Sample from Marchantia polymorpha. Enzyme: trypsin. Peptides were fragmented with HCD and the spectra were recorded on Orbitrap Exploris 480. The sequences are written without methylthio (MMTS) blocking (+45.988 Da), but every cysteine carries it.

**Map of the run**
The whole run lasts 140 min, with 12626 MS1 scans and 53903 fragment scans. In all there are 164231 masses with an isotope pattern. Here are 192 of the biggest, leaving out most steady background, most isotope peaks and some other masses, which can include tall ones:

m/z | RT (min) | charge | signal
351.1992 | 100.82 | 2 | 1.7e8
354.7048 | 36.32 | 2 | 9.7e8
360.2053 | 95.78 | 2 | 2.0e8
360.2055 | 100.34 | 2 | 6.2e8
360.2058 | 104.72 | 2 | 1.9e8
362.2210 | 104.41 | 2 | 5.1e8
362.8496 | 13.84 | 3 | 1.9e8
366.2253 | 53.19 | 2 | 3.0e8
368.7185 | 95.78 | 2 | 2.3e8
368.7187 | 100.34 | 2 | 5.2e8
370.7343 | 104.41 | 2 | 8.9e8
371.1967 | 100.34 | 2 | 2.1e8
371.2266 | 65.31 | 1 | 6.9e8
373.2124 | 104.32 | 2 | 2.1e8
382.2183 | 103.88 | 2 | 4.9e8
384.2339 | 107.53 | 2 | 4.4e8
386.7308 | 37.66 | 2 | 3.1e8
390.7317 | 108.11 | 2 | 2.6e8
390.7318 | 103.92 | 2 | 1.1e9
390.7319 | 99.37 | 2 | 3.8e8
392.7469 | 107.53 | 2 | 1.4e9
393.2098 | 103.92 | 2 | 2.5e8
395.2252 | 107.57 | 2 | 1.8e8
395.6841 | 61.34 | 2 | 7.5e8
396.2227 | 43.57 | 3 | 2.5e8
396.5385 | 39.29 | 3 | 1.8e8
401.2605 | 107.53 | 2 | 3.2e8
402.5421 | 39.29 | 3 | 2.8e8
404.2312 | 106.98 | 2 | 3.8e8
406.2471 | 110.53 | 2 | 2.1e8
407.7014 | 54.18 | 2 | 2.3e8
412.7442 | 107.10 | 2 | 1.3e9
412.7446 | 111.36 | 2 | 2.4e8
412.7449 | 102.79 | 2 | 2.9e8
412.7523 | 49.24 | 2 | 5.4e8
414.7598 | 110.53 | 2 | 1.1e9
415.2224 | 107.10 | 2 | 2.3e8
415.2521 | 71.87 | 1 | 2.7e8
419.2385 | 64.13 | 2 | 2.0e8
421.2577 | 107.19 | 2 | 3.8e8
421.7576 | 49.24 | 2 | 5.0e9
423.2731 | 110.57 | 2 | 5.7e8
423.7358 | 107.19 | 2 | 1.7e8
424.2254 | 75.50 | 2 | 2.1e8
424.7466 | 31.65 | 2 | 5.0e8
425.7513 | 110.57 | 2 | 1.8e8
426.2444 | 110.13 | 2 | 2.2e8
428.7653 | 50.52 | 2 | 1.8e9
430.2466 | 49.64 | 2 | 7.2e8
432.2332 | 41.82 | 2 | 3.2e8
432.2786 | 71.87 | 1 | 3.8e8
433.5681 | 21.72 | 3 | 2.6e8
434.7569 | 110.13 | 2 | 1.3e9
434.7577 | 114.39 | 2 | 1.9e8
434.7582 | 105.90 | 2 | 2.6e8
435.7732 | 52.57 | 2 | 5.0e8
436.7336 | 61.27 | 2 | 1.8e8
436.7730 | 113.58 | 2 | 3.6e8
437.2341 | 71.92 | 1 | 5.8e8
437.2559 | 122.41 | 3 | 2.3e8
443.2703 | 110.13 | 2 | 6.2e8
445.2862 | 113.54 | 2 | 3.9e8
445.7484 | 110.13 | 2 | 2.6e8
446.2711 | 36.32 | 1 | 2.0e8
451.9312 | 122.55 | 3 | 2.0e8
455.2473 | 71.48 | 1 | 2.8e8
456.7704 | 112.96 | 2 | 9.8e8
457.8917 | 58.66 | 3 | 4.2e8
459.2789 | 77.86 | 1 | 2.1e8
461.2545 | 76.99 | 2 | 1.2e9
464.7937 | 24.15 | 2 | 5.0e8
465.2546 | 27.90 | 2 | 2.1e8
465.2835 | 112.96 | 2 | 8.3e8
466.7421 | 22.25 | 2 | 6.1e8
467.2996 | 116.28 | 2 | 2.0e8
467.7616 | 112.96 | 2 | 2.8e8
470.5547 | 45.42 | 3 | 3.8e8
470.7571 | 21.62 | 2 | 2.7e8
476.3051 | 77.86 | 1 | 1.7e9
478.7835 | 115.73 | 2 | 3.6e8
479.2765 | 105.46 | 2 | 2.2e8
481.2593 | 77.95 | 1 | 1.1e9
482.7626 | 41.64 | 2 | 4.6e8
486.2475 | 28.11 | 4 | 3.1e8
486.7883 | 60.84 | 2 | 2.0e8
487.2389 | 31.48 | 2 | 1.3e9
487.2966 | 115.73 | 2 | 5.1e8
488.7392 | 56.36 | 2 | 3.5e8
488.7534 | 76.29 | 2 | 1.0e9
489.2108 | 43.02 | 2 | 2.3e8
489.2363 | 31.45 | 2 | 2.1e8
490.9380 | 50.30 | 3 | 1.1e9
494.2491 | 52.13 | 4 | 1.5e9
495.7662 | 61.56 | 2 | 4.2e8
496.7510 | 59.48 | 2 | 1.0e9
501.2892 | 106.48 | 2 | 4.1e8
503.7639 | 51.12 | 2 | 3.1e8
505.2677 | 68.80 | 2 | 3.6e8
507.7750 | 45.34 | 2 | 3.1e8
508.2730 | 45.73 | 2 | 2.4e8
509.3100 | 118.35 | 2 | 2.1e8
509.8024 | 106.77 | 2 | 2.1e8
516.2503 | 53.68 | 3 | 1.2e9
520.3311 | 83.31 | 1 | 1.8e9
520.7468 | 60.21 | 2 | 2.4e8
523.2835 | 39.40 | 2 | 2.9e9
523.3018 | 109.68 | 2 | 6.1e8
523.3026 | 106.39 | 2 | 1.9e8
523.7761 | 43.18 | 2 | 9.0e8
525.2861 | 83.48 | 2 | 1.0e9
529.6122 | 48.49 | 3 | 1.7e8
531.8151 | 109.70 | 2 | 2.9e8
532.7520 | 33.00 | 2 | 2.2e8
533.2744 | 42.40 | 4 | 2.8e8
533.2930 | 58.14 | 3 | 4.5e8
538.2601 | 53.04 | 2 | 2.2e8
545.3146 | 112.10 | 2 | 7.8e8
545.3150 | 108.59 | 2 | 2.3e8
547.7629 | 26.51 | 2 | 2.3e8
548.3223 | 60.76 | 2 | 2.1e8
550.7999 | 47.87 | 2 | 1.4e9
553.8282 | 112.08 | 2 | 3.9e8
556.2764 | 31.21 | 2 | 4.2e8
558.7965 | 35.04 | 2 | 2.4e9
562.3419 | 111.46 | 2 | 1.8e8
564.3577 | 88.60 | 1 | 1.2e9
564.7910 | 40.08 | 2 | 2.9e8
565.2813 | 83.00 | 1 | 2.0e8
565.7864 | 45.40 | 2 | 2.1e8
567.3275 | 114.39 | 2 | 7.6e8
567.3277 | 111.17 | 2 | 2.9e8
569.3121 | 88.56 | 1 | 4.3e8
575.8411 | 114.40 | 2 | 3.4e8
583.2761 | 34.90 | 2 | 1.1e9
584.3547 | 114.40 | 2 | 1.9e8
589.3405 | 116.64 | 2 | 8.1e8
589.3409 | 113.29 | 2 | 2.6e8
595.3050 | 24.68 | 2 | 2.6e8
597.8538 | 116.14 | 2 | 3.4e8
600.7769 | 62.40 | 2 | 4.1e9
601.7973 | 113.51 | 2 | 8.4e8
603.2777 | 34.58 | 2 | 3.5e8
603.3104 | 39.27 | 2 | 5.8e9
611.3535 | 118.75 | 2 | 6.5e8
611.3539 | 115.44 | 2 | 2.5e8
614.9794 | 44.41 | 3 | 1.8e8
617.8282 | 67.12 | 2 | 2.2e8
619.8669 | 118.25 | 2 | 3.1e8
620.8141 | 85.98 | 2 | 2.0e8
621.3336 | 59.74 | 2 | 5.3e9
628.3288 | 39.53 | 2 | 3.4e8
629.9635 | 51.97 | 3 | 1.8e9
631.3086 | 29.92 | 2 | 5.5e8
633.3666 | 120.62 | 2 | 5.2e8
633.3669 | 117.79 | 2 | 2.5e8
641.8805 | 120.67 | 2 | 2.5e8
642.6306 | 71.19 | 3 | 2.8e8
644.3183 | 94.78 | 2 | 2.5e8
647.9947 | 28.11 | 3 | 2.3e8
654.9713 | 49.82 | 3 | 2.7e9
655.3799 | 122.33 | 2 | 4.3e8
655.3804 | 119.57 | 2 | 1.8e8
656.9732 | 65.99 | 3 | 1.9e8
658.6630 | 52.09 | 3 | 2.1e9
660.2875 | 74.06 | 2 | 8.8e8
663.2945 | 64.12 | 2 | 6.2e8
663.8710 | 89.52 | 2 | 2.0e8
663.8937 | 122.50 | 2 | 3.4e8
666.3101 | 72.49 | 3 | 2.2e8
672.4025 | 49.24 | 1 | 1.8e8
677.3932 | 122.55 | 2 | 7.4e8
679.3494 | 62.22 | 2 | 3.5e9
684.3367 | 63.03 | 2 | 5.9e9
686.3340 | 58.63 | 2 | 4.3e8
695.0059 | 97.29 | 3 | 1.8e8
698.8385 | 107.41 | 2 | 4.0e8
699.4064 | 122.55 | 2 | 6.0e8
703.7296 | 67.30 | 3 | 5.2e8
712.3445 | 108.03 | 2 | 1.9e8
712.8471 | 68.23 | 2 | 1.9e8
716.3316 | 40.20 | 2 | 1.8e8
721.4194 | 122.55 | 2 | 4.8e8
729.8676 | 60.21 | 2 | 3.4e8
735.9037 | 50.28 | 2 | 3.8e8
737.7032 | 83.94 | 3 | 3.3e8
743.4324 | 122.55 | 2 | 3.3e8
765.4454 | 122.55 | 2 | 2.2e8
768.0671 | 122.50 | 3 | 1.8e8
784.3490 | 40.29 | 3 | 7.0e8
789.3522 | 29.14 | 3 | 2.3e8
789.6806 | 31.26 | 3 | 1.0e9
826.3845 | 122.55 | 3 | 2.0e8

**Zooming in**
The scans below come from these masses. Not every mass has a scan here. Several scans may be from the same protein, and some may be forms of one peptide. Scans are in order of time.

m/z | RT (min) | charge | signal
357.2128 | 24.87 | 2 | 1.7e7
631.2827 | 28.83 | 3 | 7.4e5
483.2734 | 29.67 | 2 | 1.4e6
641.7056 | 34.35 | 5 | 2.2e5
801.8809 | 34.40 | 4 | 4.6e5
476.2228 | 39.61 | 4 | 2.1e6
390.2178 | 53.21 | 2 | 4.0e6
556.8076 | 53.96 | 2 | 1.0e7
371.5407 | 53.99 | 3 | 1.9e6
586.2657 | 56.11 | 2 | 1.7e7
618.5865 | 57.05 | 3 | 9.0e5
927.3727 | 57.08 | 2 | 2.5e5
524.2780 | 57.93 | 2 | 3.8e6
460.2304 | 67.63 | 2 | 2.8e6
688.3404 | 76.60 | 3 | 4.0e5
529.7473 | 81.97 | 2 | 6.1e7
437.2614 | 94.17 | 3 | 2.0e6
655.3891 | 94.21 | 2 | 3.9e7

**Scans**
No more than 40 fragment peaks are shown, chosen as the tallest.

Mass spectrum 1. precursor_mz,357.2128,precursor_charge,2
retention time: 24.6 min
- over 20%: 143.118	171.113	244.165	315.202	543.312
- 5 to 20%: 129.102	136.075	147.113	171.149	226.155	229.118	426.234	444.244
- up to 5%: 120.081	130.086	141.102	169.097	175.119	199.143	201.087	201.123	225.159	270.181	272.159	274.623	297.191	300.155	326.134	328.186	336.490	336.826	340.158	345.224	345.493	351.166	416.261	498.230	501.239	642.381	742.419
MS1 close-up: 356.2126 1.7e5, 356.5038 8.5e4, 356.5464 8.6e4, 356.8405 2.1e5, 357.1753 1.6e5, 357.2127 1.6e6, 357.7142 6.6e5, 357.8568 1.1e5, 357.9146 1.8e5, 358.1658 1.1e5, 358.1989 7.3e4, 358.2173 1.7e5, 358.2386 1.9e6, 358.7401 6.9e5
Interpreted peaks: 147.11 -> y1; 244.17 -> y2; 315.20 -> y3; 444.24 -> y4; 543.31 -> y5; 272.16 -> y5²⁺; 642.38 -> y6; 171.11 -> b2; 270.18 -> b3; 129.10 -> y1-H2O; 130.09 -> y1-NH3; 226.16 -> y2-H2O; 297.19 -> y3-H2O; 426.23 -> y4-H2O; 143.12 -> a2; 141.10 -> int. AP-CO; 169.10 -> int. AP; 171.15 -> int. VV-CO; 199.14 -> int. VV; 201.09 -> int. EA; 201.12 -> int. VE-CO; 229.12 -> int. VE; 300.16 -> int. VEA; 328.19 -> int. VVE
Candidate: AVVEAPK (0.99)
From: Large ribosomal subunit protein uL6 N-terminal domain-containing protein (AXG93_4421s1160, A0A176WI35)

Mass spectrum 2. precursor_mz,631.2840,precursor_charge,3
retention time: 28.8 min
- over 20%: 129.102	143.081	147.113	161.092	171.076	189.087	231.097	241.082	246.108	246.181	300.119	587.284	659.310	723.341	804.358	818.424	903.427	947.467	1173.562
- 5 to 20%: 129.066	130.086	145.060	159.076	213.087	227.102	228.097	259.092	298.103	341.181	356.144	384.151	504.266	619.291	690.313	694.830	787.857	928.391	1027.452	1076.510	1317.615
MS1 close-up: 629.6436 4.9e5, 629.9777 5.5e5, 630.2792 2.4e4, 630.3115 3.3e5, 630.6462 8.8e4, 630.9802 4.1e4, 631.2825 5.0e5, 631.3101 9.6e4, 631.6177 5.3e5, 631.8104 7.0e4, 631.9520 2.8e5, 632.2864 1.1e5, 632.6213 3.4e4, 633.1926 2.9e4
Interpreted peaks: 147.11 -> y1; 246.18 -> y2; 504.27 -> y4; 619.29 -> y5; 818.42 -> y7; 947.47 -> y8; 1076.51 -> y9; 1173.56 -> y10; 587.28 -> y10²⁺; 1317.62 -> y12; 659.31 -> y12²⁺; 694.83 -> y13²⁺; 723.34 -> y14²⁺; 787.86 -> y15²⁺; 189.09 -> b2; 129.10 -> y1-H2O; 130.09 -> y1-NH3; 171.08 -> b2-H2O; 300.12 -> b3-H2O; 161.09 -> a2; 129.07 -> int. GA; 145.06 -> int. GS; 213.09 -> int. TE-H2O; 227.10 -> int. PE; 231.10 -> int. TE; 241.08 -> int. EE-H2O; 259.09 -> int. EE; 356.14 -> int. PEE
Candidate: STEEGAGSPEEAKDEEVK (0.99)
From: Uncharacterized protein (Mp_7g10010, A0AAF6BXY7)

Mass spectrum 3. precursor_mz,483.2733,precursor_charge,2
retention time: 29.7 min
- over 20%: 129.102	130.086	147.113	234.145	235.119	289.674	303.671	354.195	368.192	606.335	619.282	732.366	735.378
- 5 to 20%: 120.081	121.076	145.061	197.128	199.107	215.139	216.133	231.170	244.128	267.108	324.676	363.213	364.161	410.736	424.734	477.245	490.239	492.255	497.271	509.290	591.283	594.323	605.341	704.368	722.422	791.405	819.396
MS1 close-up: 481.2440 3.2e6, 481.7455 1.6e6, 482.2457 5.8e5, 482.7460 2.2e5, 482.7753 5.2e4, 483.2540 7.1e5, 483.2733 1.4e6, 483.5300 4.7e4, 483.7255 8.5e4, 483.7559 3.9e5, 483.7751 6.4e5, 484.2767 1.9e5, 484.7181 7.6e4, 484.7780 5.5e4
Interpreted peaks: 231.17 -> y2; 497.27 -> y4; 594.32 -> y5; 722.42 -> y6; 145.06 -> b2; 244.13 -> b3; 606.34 -> b6; 303.67 -> b6²⁺; 735.38 -> b7; 368.19 -> b7²⁺; 424.73 -> b8²⁺; 216.13 -> a3; 363.21 -> int. KPH; 364.16 -> int. PHE; 477.25 -> int. PHEL; 492.26 -> int. KPHE
Candidate: SGVKPHELV (0.99)
From: Large ribosomal subunit protein uL6 N-terminal domain-containing protein (AXG93_4421s1160, A0A176WI35)

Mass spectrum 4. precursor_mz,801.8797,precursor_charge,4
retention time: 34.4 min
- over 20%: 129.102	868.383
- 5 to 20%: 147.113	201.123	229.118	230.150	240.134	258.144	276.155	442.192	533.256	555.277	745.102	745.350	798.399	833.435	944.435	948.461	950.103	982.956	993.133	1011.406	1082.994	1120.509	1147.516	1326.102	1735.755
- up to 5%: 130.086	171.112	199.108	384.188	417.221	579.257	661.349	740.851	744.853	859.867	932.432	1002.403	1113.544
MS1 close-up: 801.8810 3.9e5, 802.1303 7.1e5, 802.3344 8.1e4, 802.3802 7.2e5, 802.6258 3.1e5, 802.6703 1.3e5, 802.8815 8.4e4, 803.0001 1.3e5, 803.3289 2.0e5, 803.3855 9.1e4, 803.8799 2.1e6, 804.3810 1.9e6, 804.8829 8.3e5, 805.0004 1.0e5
Interpreted peaks: 147.11 -> y1; 276.16 -> y2; 533.26 -> y4; 661.35 -> y5; 833.44 -> y7; 417.22 -> y7²⁺; 948.46 -> y8; 1120.51 -> y10; 1735.76 -> y16; 868.38 -> y16²⁺; 579.26 -> y16³⁺; 932.43 -> y17²⁺; 982.96 -> y18²⁺; 1082.99 -> y20²⁺; 1147.52 -> y21²⁺; 950.10 -> y26³⁺; 744.85 -> y27⁴⁺; 229.12 -> b2; 798.40 -> b7; 129.10 -> y1-H2O; 130.09 -> y1-NH3; 258.14 -> y2-H2O; 859.87 -> y16-NH3²⁺; 201.12 -> a2; 171.11 -> int. PT-CO; 199.11 -> int. PT; 230.15 -> int. TK; 442.19 -> int. PTEN; 555.28 -> int. PTENI; 745.10 -> y27⁴⁺ 13C; 745.35 -> y27⁴⁺ 13C2
Candidate: VEKPTENIEAETKPSESSQGDDTAKQEEK (0.99)
From: Uncharacterized protein (Mp_7g10010, A0AAF6BXY7)

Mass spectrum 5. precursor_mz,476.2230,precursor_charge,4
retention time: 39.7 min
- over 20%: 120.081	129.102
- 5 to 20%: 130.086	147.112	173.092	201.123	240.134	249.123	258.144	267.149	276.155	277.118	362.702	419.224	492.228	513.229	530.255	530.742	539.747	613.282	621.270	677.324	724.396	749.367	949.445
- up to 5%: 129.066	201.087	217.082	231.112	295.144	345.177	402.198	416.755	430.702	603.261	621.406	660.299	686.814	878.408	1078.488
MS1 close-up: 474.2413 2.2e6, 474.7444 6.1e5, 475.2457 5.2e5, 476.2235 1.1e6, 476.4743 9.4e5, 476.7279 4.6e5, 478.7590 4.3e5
Interpreted peaks: 147.11 -> y1; 276.16 -> y2; 492.23 -> y4; 621.27 -> y5; 749.37 -> y6; 878.41 -> y7; 949.45 -> y8; 1078.49 -> y9; 539.75 -> y9²⁺; 613.28 -> y10²⁺; 686.81 -> y11²⁺; 345.18 -> b3; 173.09 -> b3²⁺; 402.20 -> b4; 530.26 -> b5; 677.32 -> b6; 129.10 -> y1-H2O; 130.09 -> y1-NH3; 258.14 -> y2-H2O; 603.26 -> y5-H2O; 430.70 -> y7-H2O²⁺; 530.74 -> y9-H2O²⁺; 513.23 -> b5-NH3; 660.30 -> b6-NH3; 201.09 -> int. EA; 217.08 -> int. SE; 249.12 -> int. FE-CO; 267.15 -> int. FF-CO; 277.12 -> int. FE; 295.14 -> int. FF; 120.08 -> immonium F
Candidate: KSEGQFFEAEKESEEK (0.99)
From: Large ribosomal subunit protein uL6 N-terminal domain-containing protein (AXG93_4421s1160, A0A176WI35)

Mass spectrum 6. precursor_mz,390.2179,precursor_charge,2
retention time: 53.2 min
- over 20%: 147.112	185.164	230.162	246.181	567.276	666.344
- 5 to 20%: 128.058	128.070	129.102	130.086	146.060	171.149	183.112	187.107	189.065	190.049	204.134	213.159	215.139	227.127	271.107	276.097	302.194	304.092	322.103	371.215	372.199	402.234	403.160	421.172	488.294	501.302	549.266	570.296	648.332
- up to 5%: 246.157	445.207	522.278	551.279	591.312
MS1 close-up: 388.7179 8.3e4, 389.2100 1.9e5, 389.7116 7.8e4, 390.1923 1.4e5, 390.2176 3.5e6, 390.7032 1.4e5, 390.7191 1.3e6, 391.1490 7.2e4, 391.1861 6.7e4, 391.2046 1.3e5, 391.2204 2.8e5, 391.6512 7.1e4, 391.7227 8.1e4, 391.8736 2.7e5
Interpreted peaks: 147.11 -> y1; 204.13 -> y2; 666.34 -> y6; 129.10 -> y1-H2O; 130.09 -> y1-NH3; 187.11 -> y2-NH3; 648.33 -> y6-H2O; 183.11 -> b2-H2O; 445.21 -> b4-H2O
Candidate: LSDFLGK (0.55); or anything else (0.45)
From: Uncharacterized protein (Mp_7g10010, A0AAF6BXY7), if the peptide is right

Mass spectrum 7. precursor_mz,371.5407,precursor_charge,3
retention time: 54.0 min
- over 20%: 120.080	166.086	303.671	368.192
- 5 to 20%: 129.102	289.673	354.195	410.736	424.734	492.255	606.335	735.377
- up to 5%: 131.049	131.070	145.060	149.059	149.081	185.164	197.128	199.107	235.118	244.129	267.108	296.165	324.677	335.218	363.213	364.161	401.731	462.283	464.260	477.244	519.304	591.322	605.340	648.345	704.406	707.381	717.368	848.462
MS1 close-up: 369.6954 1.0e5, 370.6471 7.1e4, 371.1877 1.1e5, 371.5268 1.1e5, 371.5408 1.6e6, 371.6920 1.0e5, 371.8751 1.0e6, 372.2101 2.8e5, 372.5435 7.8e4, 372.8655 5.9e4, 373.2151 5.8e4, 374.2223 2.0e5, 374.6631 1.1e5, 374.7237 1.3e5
Compared with scan 3, this peptide measures about 147.07 Da heavier. Recurring here: that scan's b2, b3, b6, b6²⁺, b7, b7²⁺ and b8²⁺.
Interpreted peaks: 166.09 -> y1; 145.06 -> b2; 244.13 -> b3; 606.34 -> b6; 303.67 -> b6²⁺; 735.38 -> b7; 368.19 -> b7²⁺; 848.46 -> b8; 424.73 -> b8²⁺; 717.37 -> b7-H2O; 707.38 -> a7; 235.12 -> int. PH; 267.11 -> int. HE; 363.21 -> int. KPH; 364.16 -> int. PHE; 462.28 -> int. VKPH; 477.24 -> int. PHEL; 492.26 -> int. KPHE; 120.08 -> immonium F
Candidate: SGVKPHELVF (0.99)
From: Large ribosomal subunit protein uL6 N-terminal domain-containing protein (AXG93_4421s1160, A0A176WI35)

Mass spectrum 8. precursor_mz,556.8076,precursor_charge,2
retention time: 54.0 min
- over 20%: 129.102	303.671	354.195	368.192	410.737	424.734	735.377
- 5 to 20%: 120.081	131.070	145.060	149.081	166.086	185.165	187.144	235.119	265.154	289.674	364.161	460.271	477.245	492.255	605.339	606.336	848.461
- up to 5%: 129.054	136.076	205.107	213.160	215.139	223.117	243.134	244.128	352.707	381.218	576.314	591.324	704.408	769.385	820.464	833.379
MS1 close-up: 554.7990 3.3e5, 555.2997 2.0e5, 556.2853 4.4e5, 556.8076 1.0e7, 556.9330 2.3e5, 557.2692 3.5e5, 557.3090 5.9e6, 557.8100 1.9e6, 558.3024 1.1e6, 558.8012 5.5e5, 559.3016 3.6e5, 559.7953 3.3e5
Same neutral mass as scan 7, at another charge and at about the same time. The peaks in common include that scan's b3, b6, b6²⁺, b7, b7²⁺, b8, b8²⁺ and y1.
Interpreted peaks: 166.09 -> y1; 265.15 -> y2; 145.06 -> b2; 244.13 -> b3; 606.34 -> b6; 303.67 -> b6²⁺; 735.38 -> b7; 368.19 -> b7²⁺; 848.46 -> b8; 424.73 -> b8²⁺; 820.46 -> a8; 185.17 -> int. LV-CO; 213.16 -> int. LV; 215.14 -> int. EL-CO; 235.12 -> int. PH; 243.13 -> int. EL; 364.16 -> int. PHE; 477.25 -> int. PHEL; 492.26 -> int. KPHE; 576.31 -> int. PHELV; 120.08 -> immonium F
Candidate: SGVKPHELVF (0.99)
From: Large ribosomal subunit protein uL6 N-terminal domain-containing protein (AXG93_4421s1160, A0A176WI35)

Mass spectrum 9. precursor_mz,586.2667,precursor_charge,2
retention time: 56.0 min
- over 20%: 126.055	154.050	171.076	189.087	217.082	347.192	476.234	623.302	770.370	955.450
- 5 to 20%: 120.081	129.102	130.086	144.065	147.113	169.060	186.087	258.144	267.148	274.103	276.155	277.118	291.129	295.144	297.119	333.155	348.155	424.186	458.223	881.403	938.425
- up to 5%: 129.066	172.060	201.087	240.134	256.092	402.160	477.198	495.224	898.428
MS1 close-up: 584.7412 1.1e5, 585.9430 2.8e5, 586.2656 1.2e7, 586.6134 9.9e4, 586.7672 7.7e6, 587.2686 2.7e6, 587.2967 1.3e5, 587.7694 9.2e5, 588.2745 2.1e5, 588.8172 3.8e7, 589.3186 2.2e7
Interpreted peaks: 147.11 -> y1; 276.16 -> y2; 347.19 -> y3; 476.23 -> y4; 623.30 -> y5; 770.37 -> y6; 898.43 -> y7; 955.45 -> y8; 217.08 -> b2; 274.10 -> b3; 402.16 -> b4; 129.10 -> y1-H2O; 130.09 -> y1-NH3; 258.14 -> y2-H2O; 458.22 -> y4-H2O; 881.40 -> y7-NH3; 938.43 -> y8-NH3; 256.09 -> b3-H2O; 189.09 -> a2; 186.09 -> int. GQ; 201.09 -> int. EA; 267.15 -> int. FF-CO; 277.12 -> int. FE; 295.14 -> int. FF; 333.16 -> int. GQF; 348.16 -> int. FEA; 424.19 -> int. FFE; 477.20 -> int. FEAE; 495.22 -> int. FFEA; 120.08 -> immonium F
Candidate: SEGQFFEAEK (0.99)
From: Large ribosomal subunit protein uL6 N-terminal domain-containing protein (AXG93_4421s1160, A0A176WI35)

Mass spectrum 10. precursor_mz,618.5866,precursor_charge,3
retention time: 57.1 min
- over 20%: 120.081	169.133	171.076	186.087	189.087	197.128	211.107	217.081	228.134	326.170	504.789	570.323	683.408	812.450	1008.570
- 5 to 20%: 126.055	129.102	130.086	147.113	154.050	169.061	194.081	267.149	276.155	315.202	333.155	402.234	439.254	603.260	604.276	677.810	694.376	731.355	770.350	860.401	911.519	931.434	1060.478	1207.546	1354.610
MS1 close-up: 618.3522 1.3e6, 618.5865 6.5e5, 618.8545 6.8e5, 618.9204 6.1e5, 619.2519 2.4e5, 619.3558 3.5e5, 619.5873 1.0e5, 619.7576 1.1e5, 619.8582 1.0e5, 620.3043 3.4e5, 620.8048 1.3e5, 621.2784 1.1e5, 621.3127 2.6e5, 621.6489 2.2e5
Relative to scan 9, this peptide measures about 682.22 Da heavier. Recurring here: that scan's b2, y1 and y2.
Interpreted peaks: 147.11 -> y1; 276.16 -> y2; 217.08 -> b2; 129.10 -> y1-H2O; 130.09 -> y1-NH3; 603.26 -> y5-H3PO4; 731.36 -> y6-H3PO4; 860.40 -> y7-H3PO4; 931.43 -> y8-H3PO4; 1060.48 -> y9-H3PO4; 1207.55 -> y10-H3PO4; 604.28 -> y10-H3PO4²⁺; 1354.61 -> y11-H3PO4; 677.81 -> y11-H3PO4²⁺; 770.35 -> y13-H3PO4²⁺; 189.09 -> a2; 333.16 -> int. GQF; 120.08 -> immonium F
Candidate: SEGQFFEAEKES(ph)EEK (0.95)
From: Large ribosomal subunit protein uL6 N-terminal domain-containing protein (AXG93_4421s1160, A0A176WI35)

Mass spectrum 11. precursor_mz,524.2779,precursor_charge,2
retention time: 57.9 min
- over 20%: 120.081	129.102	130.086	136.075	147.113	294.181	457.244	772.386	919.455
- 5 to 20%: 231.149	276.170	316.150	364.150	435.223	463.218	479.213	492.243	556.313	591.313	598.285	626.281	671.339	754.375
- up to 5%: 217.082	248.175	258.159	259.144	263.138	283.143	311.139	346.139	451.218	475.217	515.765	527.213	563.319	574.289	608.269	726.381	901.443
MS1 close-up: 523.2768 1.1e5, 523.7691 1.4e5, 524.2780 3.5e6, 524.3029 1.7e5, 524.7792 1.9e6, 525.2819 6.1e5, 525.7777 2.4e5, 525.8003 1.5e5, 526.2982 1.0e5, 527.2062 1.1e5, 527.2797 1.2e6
Interpreted peaks: 147.11 -> y1; 294.18 -> y2; 457.24 -> y3; 556.31 -> y4; 671.34 -> y5; 772.39 -> y6; 919.46 -> y7; 276.17 -> b2; 492.24 -> b4; 591.31 -> b5; 754.38 -> b6; 901.44 -> b7; 129.10 -> y1-H2O; 130.09 -> y1-NH3; 258.16 -> b2-H2O; 259.14 -> b2-NH3; 475.22 -> b4-NH3; 574.29 -> b5-NH3; 248.18 -> a2; 563.32 -> a5; 726.38 -> a6; 515.77 -> parent-NH3²⁺; 217.08 -> int. TD; 263.14 -> int. VY; 283.14 -> int. YF-CO; 311.14 -> int. YF; 316.15 -> int. TDV; 346.14 -> int. FTD-H2O; 364.15 -> int. FTD; 463.22 -> int. FTDV; 479.21 -> int. TDVY; 120.08 -> immonium F; 136.08 -> immonium Y
Candidate: KFTDVYFK (0.99)
From: Large ribosomal subunit protein uL6 N-terminal domain-containing protein (AXG93_4421s1160, A0A176WI35)

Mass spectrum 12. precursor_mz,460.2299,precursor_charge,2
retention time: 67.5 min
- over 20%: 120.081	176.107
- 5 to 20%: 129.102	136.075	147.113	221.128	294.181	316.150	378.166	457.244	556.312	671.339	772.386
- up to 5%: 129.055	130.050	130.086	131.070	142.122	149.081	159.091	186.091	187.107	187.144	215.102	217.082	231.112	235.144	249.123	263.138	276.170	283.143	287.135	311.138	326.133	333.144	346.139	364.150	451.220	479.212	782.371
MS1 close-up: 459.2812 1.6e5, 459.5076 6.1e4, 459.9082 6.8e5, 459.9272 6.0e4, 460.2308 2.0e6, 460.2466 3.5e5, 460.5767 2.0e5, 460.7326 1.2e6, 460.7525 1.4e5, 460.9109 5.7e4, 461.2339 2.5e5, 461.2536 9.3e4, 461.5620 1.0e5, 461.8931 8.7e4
Relative to scan 11, the neutral mass is about 128.10 Da lighter. Recurring here: that scan's y1, y2, y3, y4, y5 and y6. Moved by the same mass: that scan's b4 to 364.15 (b3 here).
Interpreted peaks: 147.11 -> y1; 294.18 -> y2; 457.24 -> y3; 556.31 -> y4; 671.34 -> y5; 772.39 -> y6; 249.12 -> b2; 364.15 -> b3; 129.10 -> y1-H2O; 130.09 -> y1-NH3; 276.17 -> y2-H2O; 231.11 -> b2-H2O; 346.14 -> b3-H2O; 221.13 -> a2; 187.11 -> int. DV-CO; 215.10 -> int. DV; 217.08 -> int. TD; 235.14 -> int. VY-CO; 263.14 -> int. VY; 283.14 -> int. YF-CO; 311.14 -> int. YF; 316.15 -> int. TDV; 378.17 -> int. DVY; 479.21 -> int. TDVY; 120.08 -> immonium F; 136.08 -> immonium Y
Candidate: FTDVYFK (0.99)
From: Large ribosomal subunit protein uL6 N-terminal domain-containing protein (AXG93_4421s1160, A0A176WI35)

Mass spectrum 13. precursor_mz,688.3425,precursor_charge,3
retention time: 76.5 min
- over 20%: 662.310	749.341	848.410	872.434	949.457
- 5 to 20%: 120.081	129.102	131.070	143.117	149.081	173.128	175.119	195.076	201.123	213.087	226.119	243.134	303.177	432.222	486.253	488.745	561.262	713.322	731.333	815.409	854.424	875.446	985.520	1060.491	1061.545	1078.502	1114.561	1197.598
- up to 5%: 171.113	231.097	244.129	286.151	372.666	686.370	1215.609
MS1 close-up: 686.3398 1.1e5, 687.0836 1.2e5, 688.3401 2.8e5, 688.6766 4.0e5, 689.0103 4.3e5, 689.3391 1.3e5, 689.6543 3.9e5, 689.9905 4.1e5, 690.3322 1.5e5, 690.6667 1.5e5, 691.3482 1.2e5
Interpreted peaks: 175.12 -> y1; 303.18 -> y2; 432.22 -> y3; 561.26 -> y4; 662.31 -> y5; 749.34 -> y6; 848.41 -> y7; 949.46 -> y8; 1078.50 -> y9; 244.13 -> b2; 486.25 -> b4; 686.37 -> b6; 815.41 -> b7; 872.43 -> b8; 985.52 -> b9; 1114.56 -> b10; 1215.61 -> b11; 286.15 -> y2-NH3; 731.33 -> y6-H2O; 1060.49 -> y9-H2O; 226.12 -> b2-H2O; 854.42 -> b8-H2O; 1197.60 -> b11-H2O; 143.12 -> int. GI-CO; 171.11 -> int. GI; 173.13 -> int. SL-CO; 201.12 -> int. SL; 213.09 -> int. ET-H2O; 231.10 -> int. ET; 243.13 -> int. LE
Candidate: DKLESLEGIETVSTEEQR (0.98)
From: Uncharacterized protein (Mp_7g10010, A0AAF6BXY7)

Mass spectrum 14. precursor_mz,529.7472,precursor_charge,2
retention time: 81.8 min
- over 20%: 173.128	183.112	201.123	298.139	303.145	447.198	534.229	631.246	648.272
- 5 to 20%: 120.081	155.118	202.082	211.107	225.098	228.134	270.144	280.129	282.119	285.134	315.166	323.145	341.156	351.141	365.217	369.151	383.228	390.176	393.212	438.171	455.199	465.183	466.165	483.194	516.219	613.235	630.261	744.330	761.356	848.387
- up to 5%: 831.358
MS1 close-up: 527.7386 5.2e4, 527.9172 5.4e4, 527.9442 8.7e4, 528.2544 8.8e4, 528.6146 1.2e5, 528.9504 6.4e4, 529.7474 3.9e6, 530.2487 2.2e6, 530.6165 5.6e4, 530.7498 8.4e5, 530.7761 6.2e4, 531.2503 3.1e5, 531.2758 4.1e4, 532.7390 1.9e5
Interpreted peaks: no assignments
Candidate: no confident match

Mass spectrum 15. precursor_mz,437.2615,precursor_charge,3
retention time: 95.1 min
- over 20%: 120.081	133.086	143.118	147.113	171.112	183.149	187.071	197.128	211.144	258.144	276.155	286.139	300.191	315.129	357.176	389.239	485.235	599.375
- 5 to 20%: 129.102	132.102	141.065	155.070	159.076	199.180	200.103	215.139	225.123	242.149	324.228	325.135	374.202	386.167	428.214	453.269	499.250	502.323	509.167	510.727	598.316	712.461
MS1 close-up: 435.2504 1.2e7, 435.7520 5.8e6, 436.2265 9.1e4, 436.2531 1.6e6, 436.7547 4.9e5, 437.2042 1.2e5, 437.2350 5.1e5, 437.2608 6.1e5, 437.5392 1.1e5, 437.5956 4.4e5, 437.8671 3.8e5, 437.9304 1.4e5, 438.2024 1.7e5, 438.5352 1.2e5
Interpreted peaks: 147.11 -> y1; 276.16 -> y2; 389.24 -> y3; 502.32 -> y4; 599.38 -> y5; 300.19 -> y5²⁺; 712.46 -> y6; 171.11 -> b2; 286.14 -> b3; 357.18 -> b4; 485.24 -> b5; 598.32 -> b6; 129.10 -> y1-H2O; 143.12 -> a2; 258.14 -> a3; 159.08 -> int. DA-CO; 183.15 -> int. LP-CO; 187.07 -> int. DA; 200.10 -> int. AQ; 211.14 -> int. LP; 242.15 -> int. QL; 315.13 -> int. DAQ; 324.23 -> int. LLP; 428.21 -> int. DAQL; 453.27 -> int. PLIE
Candidate: AVDAQLLPLIEK (0.99)
From: Large ribosomal subunit protein uL6 N-terminal domain-containing protein (AXG93_4421s1160, A0A176WI35)

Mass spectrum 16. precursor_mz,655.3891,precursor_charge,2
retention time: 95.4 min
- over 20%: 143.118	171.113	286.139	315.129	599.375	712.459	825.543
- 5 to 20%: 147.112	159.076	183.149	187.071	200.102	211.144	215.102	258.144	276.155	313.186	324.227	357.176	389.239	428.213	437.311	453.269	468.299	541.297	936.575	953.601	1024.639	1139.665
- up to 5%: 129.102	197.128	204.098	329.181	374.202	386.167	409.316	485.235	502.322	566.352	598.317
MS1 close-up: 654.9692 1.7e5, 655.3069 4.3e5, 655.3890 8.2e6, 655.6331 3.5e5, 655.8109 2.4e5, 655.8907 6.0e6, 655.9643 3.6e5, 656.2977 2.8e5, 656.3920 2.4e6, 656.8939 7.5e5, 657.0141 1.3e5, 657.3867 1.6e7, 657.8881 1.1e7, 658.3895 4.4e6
Same neutral mass as scan 15, in a different charge state and at about the same time. Recurring here: that scan's b5, b6, y1, y2, y3, y4, y5 and y6.
Interpreted peaks: 147.11 -> y1; 276.16 -> y2; 389.24 -> y3; 502.32 -> y4; 599.38 -> y5; 712.46 -> y6; 825.54 -> y7; 953.60 -> y8; 1024.64 -> y9; 1139.67 -> y10; 171.11 -> b2; 286.14 -> b3; 357.18 -> b4; 485.24 -> b5; 598.32 -> b6; 129.10 -> y1-H2O; 936.58 -> y8-NH3; 468.30 -> y8-H2O²⁺; 143.12 -> a2; 258.14 -> a3; 329.18 -> a4; 159.08 -> int. DA-CO; 183.15 -> int. LP-CO; 187.07 -> int. DA; 200.10 -> int. AQ; 211.14 -> int. LP; 215.10 -> int. VD; 313.19 -> int. AQL; 315.13 -> int. DAQ; 324.23 -> int. LLP; 428.21 -> int. DAQL; 437.31 -> int. LLPL; 453.27 -> int. PLIE
Candidate: AVDAQLLPLIEK (0.99)
From: Large ribosomal subunit protein uL6 N-terminal domain-containing protein (AXG93_4421s1160, A0A176WI35)

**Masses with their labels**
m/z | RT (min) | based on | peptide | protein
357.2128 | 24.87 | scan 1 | AVVEAPK | Large ribosomal subunit protein uL6 N-terminal domain-containing protein (A0A176WI35)
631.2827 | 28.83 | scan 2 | STEEGAGSPEEAKDEEVK | Uncharacterized protein (A0AAF6BXY7)
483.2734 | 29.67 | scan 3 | SGVKPHELV | Large ribosomal subunit protein uL6 N-terminal domain-containing protein (A0A176WI35)
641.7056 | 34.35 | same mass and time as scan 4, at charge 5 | VEKPTENIEAETKPSESSQGDDTAKQEEK | Uncharacterized protein (A0AAF6BXY7)
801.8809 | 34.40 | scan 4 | VEKPTENIEAETKPSESSQGDDTAKQEEK | Uncharacterized protein (A0AAF6BXY7)
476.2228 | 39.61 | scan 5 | KSEGQFFEAEKESEEK | Large ribosomal subunit protein uL6 N-terminal domain-containing protein (A0A176WI35)
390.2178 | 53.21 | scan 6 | LSDFLGK (uncertain) | Uncharacterized protein (A0AAF6BXY7), if the peptide is right
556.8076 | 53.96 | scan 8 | SGVKPHELVF | Large ribosomal subunit protein uL6 N-terminal domain-containing protein (A0A176WI35)
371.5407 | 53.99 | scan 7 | SGVKPHELVF | Large ribosomal subunit protein uL6 N-terminal domain-containing protein (A0A176WI35)
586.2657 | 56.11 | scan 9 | SEGQFFEAEK | Large ribosomal subunit protein uL6 N-terminal domain-containing protein (A0A176WI35)
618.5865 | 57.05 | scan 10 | SEGQFFEAEKES(ph)EEK | Large ribosomal subunit protein uL6 N-terminal domain-containing protein (A0A176WI35)
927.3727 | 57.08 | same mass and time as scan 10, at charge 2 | SEGQFFEAEKES(ph)EEK | Large ribosomal subunit protein uL6 N-terminal domain-containing protein (A0A176WI35)
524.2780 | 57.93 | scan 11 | KFTDVYFK | Large ribosomal subunit protein uL6 N-terminal domain-containing protein (A0A176WI35)
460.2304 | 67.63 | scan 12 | FTDVYFK | Large ribosomal subunit protein uL6 N-terminal domain-containing protein (A0A176WI35)
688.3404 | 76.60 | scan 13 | DKLESLEGIETVSTEEQR | Uncharacterized protein (A0AAF6BXY7)
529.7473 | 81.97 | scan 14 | not assigned | -
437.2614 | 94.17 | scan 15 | AVDAQLLPLIEK | Large ribosomal subunit protein uL6 N-terminal domain-containing protein (A0A176WI35)
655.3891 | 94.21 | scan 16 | AVDAQLLPLIEK | Large ribosomal subunit protein uL6 N-terminal domain-containing protein (A0A176WI35)

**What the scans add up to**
- Scans 1, 3, 5, 7, 8, 9, 10, 11, 12, 15 and 16: 9 peptides of Large ribosomal subunit protein uL6 N-terminal domain-containing protein (AXG93_4421s1160, A0A176WI35). These scans cover residues 51-57, 155-162, 170-185, 197-208 and 224-233 of its 233 residues.
- Scans 2, 4 and 13: 3 peptides of Uncharacterized protein (Mp_7g10010, A0AAF6BXY7). These scans cover residues 579-596, 703-720 and 864-892 of its 917 residues. Scan 6 may belong here too.